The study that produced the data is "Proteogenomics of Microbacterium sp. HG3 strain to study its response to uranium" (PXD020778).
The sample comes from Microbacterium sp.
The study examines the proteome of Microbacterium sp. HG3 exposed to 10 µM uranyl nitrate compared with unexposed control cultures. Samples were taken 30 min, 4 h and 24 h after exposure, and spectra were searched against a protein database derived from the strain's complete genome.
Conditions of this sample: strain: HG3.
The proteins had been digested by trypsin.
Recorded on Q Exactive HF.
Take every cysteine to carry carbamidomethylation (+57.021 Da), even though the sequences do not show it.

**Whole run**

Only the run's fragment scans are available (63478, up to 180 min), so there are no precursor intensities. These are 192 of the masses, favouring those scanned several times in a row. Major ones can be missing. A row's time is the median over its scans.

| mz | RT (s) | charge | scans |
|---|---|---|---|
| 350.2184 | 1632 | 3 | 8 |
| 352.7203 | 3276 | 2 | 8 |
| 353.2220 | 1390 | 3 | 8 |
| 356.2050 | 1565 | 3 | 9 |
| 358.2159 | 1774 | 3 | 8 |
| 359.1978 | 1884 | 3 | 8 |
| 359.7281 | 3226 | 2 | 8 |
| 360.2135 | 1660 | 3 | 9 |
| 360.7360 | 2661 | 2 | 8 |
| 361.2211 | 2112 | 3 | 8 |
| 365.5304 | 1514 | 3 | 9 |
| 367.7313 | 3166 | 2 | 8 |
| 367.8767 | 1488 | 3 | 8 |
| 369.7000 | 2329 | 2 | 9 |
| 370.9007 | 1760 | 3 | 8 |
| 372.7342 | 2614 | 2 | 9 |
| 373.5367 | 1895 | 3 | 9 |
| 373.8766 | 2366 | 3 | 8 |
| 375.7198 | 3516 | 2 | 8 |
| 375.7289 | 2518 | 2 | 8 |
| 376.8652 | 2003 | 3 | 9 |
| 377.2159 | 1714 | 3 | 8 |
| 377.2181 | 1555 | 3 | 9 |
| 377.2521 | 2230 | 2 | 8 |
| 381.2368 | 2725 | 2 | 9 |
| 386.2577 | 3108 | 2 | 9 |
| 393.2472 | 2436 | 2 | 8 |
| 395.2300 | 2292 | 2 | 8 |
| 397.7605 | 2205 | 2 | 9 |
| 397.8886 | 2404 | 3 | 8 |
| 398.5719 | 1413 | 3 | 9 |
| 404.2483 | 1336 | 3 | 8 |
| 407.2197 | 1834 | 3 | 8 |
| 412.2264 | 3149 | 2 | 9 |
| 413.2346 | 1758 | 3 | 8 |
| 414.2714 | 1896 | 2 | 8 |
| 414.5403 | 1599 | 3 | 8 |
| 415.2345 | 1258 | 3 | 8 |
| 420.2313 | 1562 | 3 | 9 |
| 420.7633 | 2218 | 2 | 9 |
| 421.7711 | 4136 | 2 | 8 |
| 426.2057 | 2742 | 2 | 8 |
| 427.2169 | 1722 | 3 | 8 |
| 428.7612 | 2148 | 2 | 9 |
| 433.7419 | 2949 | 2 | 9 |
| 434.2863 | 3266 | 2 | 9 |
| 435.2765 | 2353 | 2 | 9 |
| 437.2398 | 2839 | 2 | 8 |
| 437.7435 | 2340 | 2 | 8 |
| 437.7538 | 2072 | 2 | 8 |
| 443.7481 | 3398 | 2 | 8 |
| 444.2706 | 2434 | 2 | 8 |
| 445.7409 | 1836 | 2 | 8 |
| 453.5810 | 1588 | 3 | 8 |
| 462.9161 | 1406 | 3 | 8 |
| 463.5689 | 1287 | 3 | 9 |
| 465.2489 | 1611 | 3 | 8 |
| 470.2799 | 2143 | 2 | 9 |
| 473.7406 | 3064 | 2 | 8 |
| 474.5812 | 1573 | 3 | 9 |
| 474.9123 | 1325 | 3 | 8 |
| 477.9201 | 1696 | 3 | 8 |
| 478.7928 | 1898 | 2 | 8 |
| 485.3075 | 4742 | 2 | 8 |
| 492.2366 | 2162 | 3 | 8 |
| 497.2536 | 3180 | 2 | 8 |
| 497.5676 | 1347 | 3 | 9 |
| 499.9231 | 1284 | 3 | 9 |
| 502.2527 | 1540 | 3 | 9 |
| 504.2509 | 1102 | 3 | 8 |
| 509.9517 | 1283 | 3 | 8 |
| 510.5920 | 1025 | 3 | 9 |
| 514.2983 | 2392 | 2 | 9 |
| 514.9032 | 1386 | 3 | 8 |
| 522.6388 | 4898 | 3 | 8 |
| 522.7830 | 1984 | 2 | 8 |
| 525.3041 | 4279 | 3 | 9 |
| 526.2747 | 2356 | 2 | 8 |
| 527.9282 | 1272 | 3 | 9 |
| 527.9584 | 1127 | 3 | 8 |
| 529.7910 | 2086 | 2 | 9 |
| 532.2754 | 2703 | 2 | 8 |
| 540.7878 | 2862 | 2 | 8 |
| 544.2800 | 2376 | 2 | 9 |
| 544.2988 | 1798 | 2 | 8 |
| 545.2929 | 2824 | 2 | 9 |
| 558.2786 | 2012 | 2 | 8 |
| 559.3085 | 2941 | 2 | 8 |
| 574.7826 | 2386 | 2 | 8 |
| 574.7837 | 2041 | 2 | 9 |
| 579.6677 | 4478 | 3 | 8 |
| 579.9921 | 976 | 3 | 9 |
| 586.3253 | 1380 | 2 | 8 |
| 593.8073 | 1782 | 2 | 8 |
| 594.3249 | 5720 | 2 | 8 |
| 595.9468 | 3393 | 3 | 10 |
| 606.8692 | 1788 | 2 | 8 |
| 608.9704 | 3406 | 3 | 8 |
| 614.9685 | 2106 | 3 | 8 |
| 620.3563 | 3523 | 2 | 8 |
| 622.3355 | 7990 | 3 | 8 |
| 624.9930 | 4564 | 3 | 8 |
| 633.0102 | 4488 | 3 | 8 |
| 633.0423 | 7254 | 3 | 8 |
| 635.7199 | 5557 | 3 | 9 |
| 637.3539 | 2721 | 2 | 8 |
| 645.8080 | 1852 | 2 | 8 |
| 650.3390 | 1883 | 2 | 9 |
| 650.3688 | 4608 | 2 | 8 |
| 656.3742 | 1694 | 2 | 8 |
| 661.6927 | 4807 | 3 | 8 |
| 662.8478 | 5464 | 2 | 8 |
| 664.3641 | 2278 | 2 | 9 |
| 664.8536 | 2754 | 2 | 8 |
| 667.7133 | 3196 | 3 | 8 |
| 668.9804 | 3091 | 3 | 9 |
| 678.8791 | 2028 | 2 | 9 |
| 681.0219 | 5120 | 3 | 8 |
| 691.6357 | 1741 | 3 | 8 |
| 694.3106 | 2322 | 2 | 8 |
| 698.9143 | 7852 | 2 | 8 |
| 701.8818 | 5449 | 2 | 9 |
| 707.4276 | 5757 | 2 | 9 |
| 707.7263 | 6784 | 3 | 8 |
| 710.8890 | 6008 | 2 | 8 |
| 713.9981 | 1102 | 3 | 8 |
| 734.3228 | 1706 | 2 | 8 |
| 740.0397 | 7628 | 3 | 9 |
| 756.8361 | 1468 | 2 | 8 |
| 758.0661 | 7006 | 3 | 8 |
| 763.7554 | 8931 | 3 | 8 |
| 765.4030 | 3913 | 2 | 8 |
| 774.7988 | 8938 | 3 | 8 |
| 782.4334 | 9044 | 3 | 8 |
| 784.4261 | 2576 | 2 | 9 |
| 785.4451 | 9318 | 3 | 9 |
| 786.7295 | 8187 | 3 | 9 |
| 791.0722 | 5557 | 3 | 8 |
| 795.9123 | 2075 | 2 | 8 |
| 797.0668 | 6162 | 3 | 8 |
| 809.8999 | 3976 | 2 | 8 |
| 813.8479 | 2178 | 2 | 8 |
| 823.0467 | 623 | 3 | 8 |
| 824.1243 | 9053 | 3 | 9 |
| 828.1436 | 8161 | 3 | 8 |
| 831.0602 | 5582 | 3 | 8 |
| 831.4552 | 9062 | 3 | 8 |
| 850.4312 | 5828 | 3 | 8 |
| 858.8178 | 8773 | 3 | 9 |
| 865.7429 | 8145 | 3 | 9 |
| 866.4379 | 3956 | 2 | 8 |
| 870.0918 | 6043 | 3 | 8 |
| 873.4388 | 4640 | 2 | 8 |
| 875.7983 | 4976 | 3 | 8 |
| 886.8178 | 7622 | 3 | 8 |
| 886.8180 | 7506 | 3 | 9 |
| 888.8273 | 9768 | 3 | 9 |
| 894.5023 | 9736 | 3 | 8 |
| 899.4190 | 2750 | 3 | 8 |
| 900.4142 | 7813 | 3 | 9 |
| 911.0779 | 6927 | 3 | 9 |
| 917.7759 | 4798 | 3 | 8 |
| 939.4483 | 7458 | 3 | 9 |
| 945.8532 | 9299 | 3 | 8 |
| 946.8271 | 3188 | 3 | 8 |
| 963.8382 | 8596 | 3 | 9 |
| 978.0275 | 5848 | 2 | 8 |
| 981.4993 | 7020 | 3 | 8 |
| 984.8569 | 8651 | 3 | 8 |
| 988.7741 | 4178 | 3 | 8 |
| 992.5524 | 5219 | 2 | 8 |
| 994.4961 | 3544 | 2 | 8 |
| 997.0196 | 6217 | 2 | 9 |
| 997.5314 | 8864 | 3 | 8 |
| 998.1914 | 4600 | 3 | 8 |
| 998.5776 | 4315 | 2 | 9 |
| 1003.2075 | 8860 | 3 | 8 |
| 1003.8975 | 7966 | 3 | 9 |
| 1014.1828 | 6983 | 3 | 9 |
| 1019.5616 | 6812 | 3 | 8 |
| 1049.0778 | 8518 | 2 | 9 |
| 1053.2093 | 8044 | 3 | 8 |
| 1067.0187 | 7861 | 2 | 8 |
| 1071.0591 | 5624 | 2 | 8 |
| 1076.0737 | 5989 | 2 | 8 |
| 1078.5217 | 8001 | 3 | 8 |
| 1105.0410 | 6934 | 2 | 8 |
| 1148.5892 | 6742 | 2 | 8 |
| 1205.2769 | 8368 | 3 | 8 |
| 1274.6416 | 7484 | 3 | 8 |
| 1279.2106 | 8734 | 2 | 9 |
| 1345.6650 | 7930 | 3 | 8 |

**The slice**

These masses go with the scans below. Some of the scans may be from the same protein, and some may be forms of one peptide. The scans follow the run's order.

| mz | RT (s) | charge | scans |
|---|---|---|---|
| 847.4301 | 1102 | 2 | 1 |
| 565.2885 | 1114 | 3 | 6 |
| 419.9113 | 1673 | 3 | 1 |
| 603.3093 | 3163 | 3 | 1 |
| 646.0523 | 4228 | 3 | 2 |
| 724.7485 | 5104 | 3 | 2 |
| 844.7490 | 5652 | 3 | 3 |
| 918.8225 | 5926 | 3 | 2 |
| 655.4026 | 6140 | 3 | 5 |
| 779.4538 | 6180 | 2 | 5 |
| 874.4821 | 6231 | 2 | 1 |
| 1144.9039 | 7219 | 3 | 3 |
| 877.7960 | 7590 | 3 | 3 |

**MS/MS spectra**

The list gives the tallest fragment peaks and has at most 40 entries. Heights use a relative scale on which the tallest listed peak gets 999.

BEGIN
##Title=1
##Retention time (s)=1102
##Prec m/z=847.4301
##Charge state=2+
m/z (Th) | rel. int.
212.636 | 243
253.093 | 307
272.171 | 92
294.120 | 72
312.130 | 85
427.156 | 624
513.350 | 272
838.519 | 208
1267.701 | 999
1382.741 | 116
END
Candidate: SSHDPSSSAPIDIKPR
Assignment confidence: probable
Lower-ranked matches: none in contention
What each peak is:
| m/z | ion |
|---|---|
| 272.171 | y2 |
| 513.350 | y4 |
| 838.519 | y7 |
| 1267.701 | y12 |
| 1382.741 | y13 |
| 312.130 | b3 |
| 427.156 | b4 |
| 294.120 | b3-H2O |
| 253.093 | int HD |

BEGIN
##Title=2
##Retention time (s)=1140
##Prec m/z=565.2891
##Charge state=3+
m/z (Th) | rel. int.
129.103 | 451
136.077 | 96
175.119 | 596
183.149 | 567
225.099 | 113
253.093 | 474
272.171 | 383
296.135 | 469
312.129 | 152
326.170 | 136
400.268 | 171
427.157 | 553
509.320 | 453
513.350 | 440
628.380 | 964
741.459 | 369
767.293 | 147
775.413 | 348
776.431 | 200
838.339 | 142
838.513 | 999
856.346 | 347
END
The same neutral mass as scan 1, in a different charge state. Shared peaks include scan 1's b3, b4, y2, y4 and y7.
Candidate: SSHDPSSSAPIDIKPR
Assignment confidence: secure
Lower-ranked matches: none in contention
What each peak is:
| m/z | ion |
|---|---|
| 175.119 | y1 |
| 272.171 | y2 |
| 400.268 | y3 |
| 513.350 | y4 |
| 628.380 | y5 |
| 741.459 | y6 |
| 838.513 | y7 |
| 312.129 | b3 |
| 427.157 | b4 |
| 856.346 | b9 |
| 767.293 | b8-H2O |
| 838.339 | b9-H2O |
| 225.099 | int SH |
| 253.093 | int HD |
| 326.170 | int PID |

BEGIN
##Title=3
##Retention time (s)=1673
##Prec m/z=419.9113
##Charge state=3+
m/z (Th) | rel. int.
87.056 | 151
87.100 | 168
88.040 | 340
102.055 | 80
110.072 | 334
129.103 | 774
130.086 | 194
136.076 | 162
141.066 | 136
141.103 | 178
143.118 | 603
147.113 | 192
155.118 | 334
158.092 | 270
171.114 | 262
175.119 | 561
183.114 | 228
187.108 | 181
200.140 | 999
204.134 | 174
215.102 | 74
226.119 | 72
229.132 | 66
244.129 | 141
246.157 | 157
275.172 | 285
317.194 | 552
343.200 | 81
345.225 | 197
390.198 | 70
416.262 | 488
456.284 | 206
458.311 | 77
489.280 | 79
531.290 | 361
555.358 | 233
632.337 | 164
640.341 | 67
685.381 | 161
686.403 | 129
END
Candidate: KDVLVATDVAAR
Assignment confidence: secure
Lower-ranked matches: none in contention
What each peak is:
| m/z | ion |
|---|---|
| 175.119 | y1 |
| 246.157 | y2 |
| 317.194 | y3 |
| 416.262 | y4 |
| 531.290 | y5 |
| 632.337 | y6 |
| 244.129 | b2 |
| 343.200 | b3 |
| 456.284 | b4 |
| 158.092 | y1-NH3 |
| 229.132 | y2-NH3 |
| 226.119 | b2-H2O |
| 88.040 | immonium D |

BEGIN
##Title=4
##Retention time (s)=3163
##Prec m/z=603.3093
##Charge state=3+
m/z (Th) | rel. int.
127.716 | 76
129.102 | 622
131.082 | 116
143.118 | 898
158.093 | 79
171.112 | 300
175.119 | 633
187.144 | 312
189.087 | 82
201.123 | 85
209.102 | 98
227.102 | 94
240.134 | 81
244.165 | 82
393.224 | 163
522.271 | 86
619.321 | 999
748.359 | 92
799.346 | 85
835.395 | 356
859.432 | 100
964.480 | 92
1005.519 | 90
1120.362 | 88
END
Candidate: GLLNEKM(ox)GLSEPEAFR isolated at M+1
Assignment confidence: secure
Lower-ranked matches: none in contention
What each peak is:
| m/z | ion |
|---|---|
| 175.119 | y1 |
| 393.224 | y3 |
| 522.271 | y4 |
| 619.321 | y5 |
| 748.359 | y6 |
| 835.395 | y7 |
| 171.112 | b2 |
| 859.432 | b8 |
| 158.093 | y1-NH3 |
| 143.118 | a2 |
| 201.123 | int LS |
| 227.102 | int EP |

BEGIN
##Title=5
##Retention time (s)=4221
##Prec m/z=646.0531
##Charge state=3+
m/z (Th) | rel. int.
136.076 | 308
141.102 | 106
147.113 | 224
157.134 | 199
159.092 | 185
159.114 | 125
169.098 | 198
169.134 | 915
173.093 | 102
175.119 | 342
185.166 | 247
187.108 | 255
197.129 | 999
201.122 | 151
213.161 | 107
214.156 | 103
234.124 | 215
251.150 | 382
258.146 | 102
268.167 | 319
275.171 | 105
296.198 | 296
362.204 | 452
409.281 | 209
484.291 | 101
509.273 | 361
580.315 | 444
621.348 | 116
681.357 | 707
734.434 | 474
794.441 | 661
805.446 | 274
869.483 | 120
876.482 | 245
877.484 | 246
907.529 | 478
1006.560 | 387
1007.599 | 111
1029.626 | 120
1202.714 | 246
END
Candidate: LHKGNIAPVVLLTAFSQK
Assignment confidence: secure
Lower-ranked matches: none in contention
What each peak is:
| m/z | ion |
|---|---|
| 147.113 | y1 |
| 275.171 | y2 |
| 362.204 | y3 |
| 509.273 | y4 |
| 580.315 | y5 |
| 681.357 | y6 |
| 794.441 | y7 |
| 907.529 | y8 |
| 1202.714 | y11 |
| 251.150 | b2 |
| 734.434 | b7 |
| 1029.626 | b10 |
| 258.146 | y2-NH3 |
| 173.093 | y3-NH3^2 |
| 141.102 | int AP-CO |
| 169.098 | int AP |
| 169.134 | int PV-CO |
| 185.166 | int VL-CO |
| 197.129 | int PV |
| 213.161 | int VL |
| 268.167 | int APV |
| 296.198 | int PVV |
| 409.281 | int PVVL |

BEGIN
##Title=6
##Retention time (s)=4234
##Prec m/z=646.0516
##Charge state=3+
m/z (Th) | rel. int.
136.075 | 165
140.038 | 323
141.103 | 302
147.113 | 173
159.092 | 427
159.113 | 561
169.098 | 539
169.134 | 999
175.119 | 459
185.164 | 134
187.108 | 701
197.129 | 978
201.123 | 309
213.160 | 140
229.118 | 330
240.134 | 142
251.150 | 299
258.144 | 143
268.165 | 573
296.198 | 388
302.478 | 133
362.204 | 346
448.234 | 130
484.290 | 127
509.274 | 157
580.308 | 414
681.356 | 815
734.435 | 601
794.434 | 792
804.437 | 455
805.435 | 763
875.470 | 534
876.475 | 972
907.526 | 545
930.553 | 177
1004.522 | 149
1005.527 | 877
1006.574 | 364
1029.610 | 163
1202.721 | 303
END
The same precursor as scan 5 and at about the same time. The peaks in common include scan 5's y1, y3, y4, y5, y6, y7, y8 and y11.
Candidate: LHKGNIAPVVLLTAFSQK
Assignment confidence: secure
Lower-ranked matches: none in contention
What each peak is:
| m/z | ion |
|---|---|
| 147.113 | y1 |
| 362.204 | y3 |
| 509.274 | y4 |
| 580.308 | y5 |
| 681.356 | y6 |
| 794.434 | y7 |
| 907.526 | y8 |
| 1202.721 | y11 |
| 251.150 | b2 |
| 734.435 | b7 |
| 930.553 | b9 |
| 1029.610 | b10 |
| 258.144 | y2-NH3 |
| 268.165 | int APV |
| 296.198 | int PVV |
Further peaks fit a co-eluting peptide: VSVEAGSVLSWR (2+, m/z 645.35): y1 175.119, b2 187.108, y3 448.234, y7 804.437, y8 875.470, y9 1004.522

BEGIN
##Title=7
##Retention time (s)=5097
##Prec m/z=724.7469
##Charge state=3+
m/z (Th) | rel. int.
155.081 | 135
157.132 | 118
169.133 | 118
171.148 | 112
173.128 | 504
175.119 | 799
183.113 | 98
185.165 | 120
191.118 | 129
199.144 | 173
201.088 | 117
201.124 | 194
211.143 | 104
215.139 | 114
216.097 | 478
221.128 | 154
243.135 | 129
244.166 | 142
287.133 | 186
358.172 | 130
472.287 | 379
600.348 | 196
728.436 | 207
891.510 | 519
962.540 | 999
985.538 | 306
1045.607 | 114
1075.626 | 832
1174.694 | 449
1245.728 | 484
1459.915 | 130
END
Candidate: LSQAALETLAVIAYKQPVTR
Assignment confidence: probable
Lower-ranked matches: none in contention
What each peak is:
| m/z | ion |
|---|---|
| 175.119 | y1 |
| 472.287 | y4 |
| 600.348 | y5 |
| 728.436 | y6 |
| 891.510 | y7 |
| 962.540 | y8 |
| 1075.626 | y9 |
| 1174.694 | y10 |
| 1245.728 | y11 |
| 201.124 | b2 |
| 183.113 | b2-H2O |
| 173.128 | a2 |
| 215.139 | int TL |
| 216.097 | int SQ |
| 243.135 | int LE |
| 287.133 | int SQA |
| 358.172 | int SQAA |

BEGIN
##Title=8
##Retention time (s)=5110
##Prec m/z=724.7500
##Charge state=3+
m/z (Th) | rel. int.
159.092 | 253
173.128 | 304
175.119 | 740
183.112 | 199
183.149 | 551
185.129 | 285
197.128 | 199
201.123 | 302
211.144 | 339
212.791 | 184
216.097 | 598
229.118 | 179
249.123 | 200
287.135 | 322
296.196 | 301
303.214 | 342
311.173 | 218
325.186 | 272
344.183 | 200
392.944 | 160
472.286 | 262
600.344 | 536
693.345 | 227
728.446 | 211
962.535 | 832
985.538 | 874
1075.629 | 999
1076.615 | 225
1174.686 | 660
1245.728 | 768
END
The same precursor as scan 7 and at about the same time. Shared peaks include that scan's y1, y4, y5, y6, y8, y9, y10 and y11.
Candidate: LSQAALETLAVIAYKQPVTR
Assignment confidence: probable
Lower-ranked matches: none in contention
What each peak is:
| m/z | ion |
|---|---|
| 175.119 | y1 |
| 472.286 | y4 |
| 600.344 | y5 |
| 728.446 | y6 |
| 962.535 | y8 |
| 1075.629 | y9 |
| 1174.686 | y10 |
| 1245.728 | y11 |
| 201.123 | b2 |
| 183.112 | b2-H2O |
| 311.173 | b3-H2O |
| 173.128 | a2 |
| 185.129 | int AL |
| 197.128 | int PV |
| 216.097 | int SQ |
| 287.135 | int SQA |
| 325.186 | int QPV |
| 344.183 | int LET |

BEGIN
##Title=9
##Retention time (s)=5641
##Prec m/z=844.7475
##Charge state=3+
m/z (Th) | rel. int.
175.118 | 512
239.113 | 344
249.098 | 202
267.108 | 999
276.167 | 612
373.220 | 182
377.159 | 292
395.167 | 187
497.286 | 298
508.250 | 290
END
Candidate: HEQIITLEAEVADM(ox)VERFETR
Assignment confidence: probable
Lower-ranked matches: none in contention
What each peak is:
| m/z | ion |
|---|---|
| 175.118 | y1 |
| 276.167 | y2 |
| 267.108 | b2 |
| 395.167 | b3 |
| 508.250 | b4 |
| 249.098 | b2-H2O |
| 377.159 | b3-H2O |
| 239.113 | a2 |

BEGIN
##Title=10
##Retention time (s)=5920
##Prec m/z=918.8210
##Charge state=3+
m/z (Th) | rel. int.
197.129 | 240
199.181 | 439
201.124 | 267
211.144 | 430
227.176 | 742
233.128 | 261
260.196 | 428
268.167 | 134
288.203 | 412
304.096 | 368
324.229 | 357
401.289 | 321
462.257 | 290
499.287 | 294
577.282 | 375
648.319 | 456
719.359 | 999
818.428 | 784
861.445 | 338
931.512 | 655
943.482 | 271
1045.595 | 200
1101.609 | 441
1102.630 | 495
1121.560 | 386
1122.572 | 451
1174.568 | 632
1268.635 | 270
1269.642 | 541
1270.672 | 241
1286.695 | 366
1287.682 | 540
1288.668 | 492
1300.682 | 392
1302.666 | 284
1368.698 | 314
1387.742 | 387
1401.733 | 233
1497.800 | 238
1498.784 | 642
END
Candidate: KEQISFAGPYFVTGQGLLVAADSDIK
Assignment confidence: secure
Lower-ranked matches: none in contention
What each peak is:
| m/z | ion |
|---|---|
| 260.196 | y2 |
| 462.257 | y4 |
| 577.282 | y5 |
| 648.319 | y6 |
| 719.359 | y7 |
| 818.428 | y8 |
| 931.512 | y9 |
| 1101.609 | y11 |
| 1286.695 | y13 |
| 1387.742 | y14 |
| 499.287 | b4 |
| 861.445 | b8 |
| 1121.560 | b10 |
| 1268.635 | b11 |
| 1122.572 | b10 M+1 |

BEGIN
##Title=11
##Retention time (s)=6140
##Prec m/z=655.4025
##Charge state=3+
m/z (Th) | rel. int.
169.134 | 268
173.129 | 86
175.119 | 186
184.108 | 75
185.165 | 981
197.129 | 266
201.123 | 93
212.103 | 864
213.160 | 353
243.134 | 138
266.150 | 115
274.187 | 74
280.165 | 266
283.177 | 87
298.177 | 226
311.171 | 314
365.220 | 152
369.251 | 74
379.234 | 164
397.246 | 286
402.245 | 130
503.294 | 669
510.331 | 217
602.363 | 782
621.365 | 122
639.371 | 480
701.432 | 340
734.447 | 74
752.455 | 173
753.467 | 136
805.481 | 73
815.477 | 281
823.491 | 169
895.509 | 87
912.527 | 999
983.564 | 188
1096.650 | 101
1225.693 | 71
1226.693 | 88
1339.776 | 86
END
Candidate: LIPVTVIELAPNVVTQVR isolated at M+3
Assignment confidence: secure
Lower-ranked matches: none in contention
What each peak is:
| m/z | ion |
|---|---|
| 175.119 | y1 |
| 274.187 | y2 |
| 402.245 | y3 |
| 503.294 | y4 |
| 602.363 | y5 |
| 701.432 | y6 |
| 815.477 | y7 |
| 912.527 | y8 |
| 983.564 | y9 |
| 1096.650 | y10 |
| 1225.693 | y11 |
| 895.509 | y8-NH3 |
| 280.165 | int PVT-H2O |
| 298.177 | int PVT |
| 311.171 | int PNV |
| 397.246 | int PVTV |
| 510.331 | int PVTVI |
| 639.371 | int PVTVIE |
| 1226.693 | y11 M+1 |

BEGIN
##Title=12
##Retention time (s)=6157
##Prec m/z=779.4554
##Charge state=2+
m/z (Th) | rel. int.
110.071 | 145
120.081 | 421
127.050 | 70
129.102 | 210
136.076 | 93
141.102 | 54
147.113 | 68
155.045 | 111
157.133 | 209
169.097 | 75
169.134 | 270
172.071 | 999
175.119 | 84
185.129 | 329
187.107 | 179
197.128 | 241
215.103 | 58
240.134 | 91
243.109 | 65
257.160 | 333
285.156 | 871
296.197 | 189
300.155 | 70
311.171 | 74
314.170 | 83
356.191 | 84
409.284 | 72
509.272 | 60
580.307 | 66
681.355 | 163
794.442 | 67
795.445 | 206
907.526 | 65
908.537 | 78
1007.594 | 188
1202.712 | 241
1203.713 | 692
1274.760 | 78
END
Compared with scan 6, the neutral mass is about 378.24 Da lighter. Shared peaks include that scan's y1, y4, y5, y6, y7, y8 and y11. Moved by the same mass: scan 6's b7 to 356.191 (b4 here).
Candidate: GNIAPVVLLTAFSQK
Assignment confidence: secure
Lower-ranked matches: none in contention
What each peak is:
| m/z | ion |
|---|---|
| 147.113 | y1 |
| 509.272 | y4 |
| 580.307 | y5 |
| 681.355 | y6 |
| 794.442 | y7 |
| 907.526 | y8 |
| 1202.712 | y11 |
| 172.071 | b2 |
| 285.156 | b3 |
| 356.191 | b4 |
| 129.102 | y1-H2O |
| 155.045 | b2-NH3 |
| 257.160 | a3 |
| 141.102 | int AP-CO |
| 157.133 | int IA-CO |
| 169.097 | int AP |
| 169.134 | int PV-CO |
| 185.129 | int IA |
| 197.128 | int PV |
| 296.197 | int PVV |
| 120.081 | immonium F |

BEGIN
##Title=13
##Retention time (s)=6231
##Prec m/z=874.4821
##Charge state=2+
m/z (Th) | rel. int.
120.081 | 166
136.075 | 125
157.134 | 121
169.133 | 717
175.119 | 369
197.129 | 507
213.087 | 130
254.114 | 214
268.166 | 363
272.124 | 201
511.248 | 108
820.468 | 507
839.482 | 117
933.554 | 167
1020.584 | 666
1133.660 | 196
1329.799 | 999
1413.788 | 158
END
Candidate: STTEPVLSISGLAVAFR
Assignment confidence: probable
Lower-ranked matches: none in contention
What each peak is:
| m/z | ion |
|---|---|
| 175.119 | y1 |
| 820.468 | y8 |
| 933.554 | y9 |
| 1020.584 | y10 |
| 1133.660 | y11 |
| 1329.799 | y13 |
| 272.124 | b3-H2O |
| 169.133 | int PV-CO |
| 197.129 | int PV |
| 120.081 | immonium F |

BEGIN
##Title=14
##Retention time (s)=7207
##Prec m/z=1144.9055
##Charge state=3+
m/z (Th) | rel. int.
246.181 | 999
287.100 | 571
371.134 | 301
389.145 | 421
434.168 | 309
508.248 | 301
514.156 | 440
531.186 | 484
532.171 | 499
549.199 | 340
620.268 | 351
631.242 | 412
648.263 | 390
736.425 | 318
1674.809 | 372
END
Candidate: DNGFDVVGEAGDGETAVALATELRPDLVIM(ox)DVK
Assignment confidence: uncertain
Lower-ranked matches: none in contention
What each peak is:
| m/z | ion |
|---|---|
| 246.181 | y2 |
| 508.248 | y4 |
| 287.100 | b3 |
| 434.168 | b4 |
| 549.199 | b5 |
| 648.263 | b6 |
| 531.186 | b5-H2O |
| 532.171 | b5-NH3 |
| 631.242 | b6-NH3 |
| 620.268 | a6 |

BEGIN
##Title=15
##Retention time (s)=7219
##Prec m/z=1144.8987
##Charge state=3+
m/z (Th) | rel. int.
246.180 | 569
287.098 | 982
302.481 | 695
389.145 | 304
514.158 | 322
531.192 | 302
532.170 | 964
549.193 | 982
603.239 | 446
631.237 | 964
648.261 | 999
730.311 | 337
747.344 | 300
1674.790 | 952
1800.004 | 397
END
Candidate: DNGFDVVGEAGDGETAVALATELRPDLVIM(ox)DVK
Assignment confidence: uncertain
Lower-ranked matches: none in contention
What each peak is:
| m/z | ion |
|---|---|
| 246.180 | y2 |
| 1800.004 | y16 |
| 287.098 | b3 |
| 549.193 | b5 |
| 648.261 | b6 |
| 747.344 | b7 |
| 531.192 | b5-H2O |
| 532.170 | b5-NH3 |
| 631.237 | b6-NH3 |
| 730.311 | b7-NH3 |

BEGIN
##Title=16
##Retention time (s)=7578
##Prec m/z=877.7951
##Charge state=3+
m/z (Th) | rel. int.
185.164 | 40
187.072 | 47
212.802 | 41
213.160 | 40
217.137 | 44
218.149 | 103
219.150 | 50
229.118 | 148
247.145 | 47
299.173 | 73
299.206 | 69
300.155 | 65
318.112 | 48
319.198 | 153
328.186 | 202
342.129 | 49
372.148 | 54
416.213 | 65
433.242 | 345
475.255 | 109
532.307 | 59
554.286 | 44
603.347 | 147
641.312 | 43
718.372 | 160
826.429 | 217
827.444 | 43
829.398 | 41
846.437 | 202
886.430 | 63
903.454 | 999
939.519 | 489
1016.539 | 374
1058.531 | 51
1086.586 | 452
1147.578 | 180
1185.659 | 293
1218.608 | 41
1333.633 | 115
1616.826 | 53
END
Candidate: KAVSPDEVLFVIDAMIGQDAVNTAK
Assignment confidence: secure
Lower-ranked matches: none in contention
What each peak is:
| m/z | ion |
|---|---|
| 218.149 | y2 |
| 319.198 | y3 |
| 433.242 | y4 |
| 532.307 | y5 |
| 603.347 | y6 |
| 718.372 | y7 |
| 846.437 | y8 |
| 903.454 | y9 |
| 1016.539 | y10 |
| 1147.578 | y11 |
| 1218.608 | y12 |
| 1333.633 | y13 |
| 299.206 | b3 |
| 826.429 | b8 |
| 939.519 | b9 |
| 1086.586 | b10 |
| 1185.659 | b11 |
| 416.213 | y4-NH3 |
| 829.398 | y8-NH3 |
| 886.430 | y9-NH3 |
| 185.164 | int VL-CO |
| 187.072 | int DA |
| 213.160 | int VL |
| 219.150 | int FV-CO |
| 229.118 | int EV |
| 247.145 | int FV |
| 299.173 | int IGQ |
| 300.155 | int IDA |
| 318.112 | int DAM |
| 328.186 | int VID |
| 342.129 | int PDE |
| 475.255 | int FVID |
| 554.286 | int PDEVL |

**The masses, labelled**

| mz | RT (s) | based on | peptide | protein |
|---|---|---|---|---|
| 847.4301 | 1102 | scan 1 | SSHDPSSSAPIDIKPR | - |
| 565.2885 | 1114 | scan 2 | SSHDPSSSAPIDIKPR | - |
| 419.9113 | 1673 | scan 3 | KDVLVATDVAAR | - |
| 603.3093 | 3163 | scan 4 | GLLNEKM(ox)GLSEPEAFR isolated at M+1 | Response regulator (A0ACD4BCA7) |
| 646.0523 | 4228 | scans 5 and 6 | LHKGNIAPVVLLTAFSQK | Response regulator (A0ACD4BCA7) |
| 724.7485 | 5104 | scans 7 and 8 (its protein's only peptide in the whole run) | LSQAALETLAVIAYKQPVTR | Segregation and condensation protein B (A0A4Y3QHQ7) (rests on one peptide) |
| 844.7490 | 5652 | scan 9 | HEQIITLEAEVADM(ox)VERFETR | Response regulator (A0ACD4BCA7) |
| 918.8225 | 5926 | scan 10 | KEQISFAGPYFVTGQGLLVAADSDIK | - |
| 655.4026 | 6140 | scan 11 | LIPVTVIELAPNVVTQVR isolated at M+3 | - |
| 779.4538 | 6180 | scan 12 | GNIAPVVLLTAFSQK | Response regulator (A0ACD4BCA7) |
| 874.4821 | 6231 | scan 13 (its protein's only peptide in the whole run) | STTEPVLSISGLAVAFR | ABC transporter ATP-binding protein (A0AAD3X2K3) (rests on one peptide) |
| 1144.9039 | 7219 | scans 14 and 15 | DNGFDVVGEAGDGETAVALATELRPDLVIM(ox)DVK (uncertain) | Response regulator (A0ACD4BCA7), if the peptide is right |
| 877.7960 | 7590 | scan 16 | KAVSPDEVLFVIDAMIGQDAVNTAK | - |

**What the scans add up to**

- Scans 4, 5, 6, 9 and 12: 4 peptides of Response regulator (NMQ05_09030, A0ACD4BCA7, Microbacterium maritypicum). These scans cover residues 83-100, 135-155 and 163-178 of its 206 residues. Scans 14 and 15 may belong here too.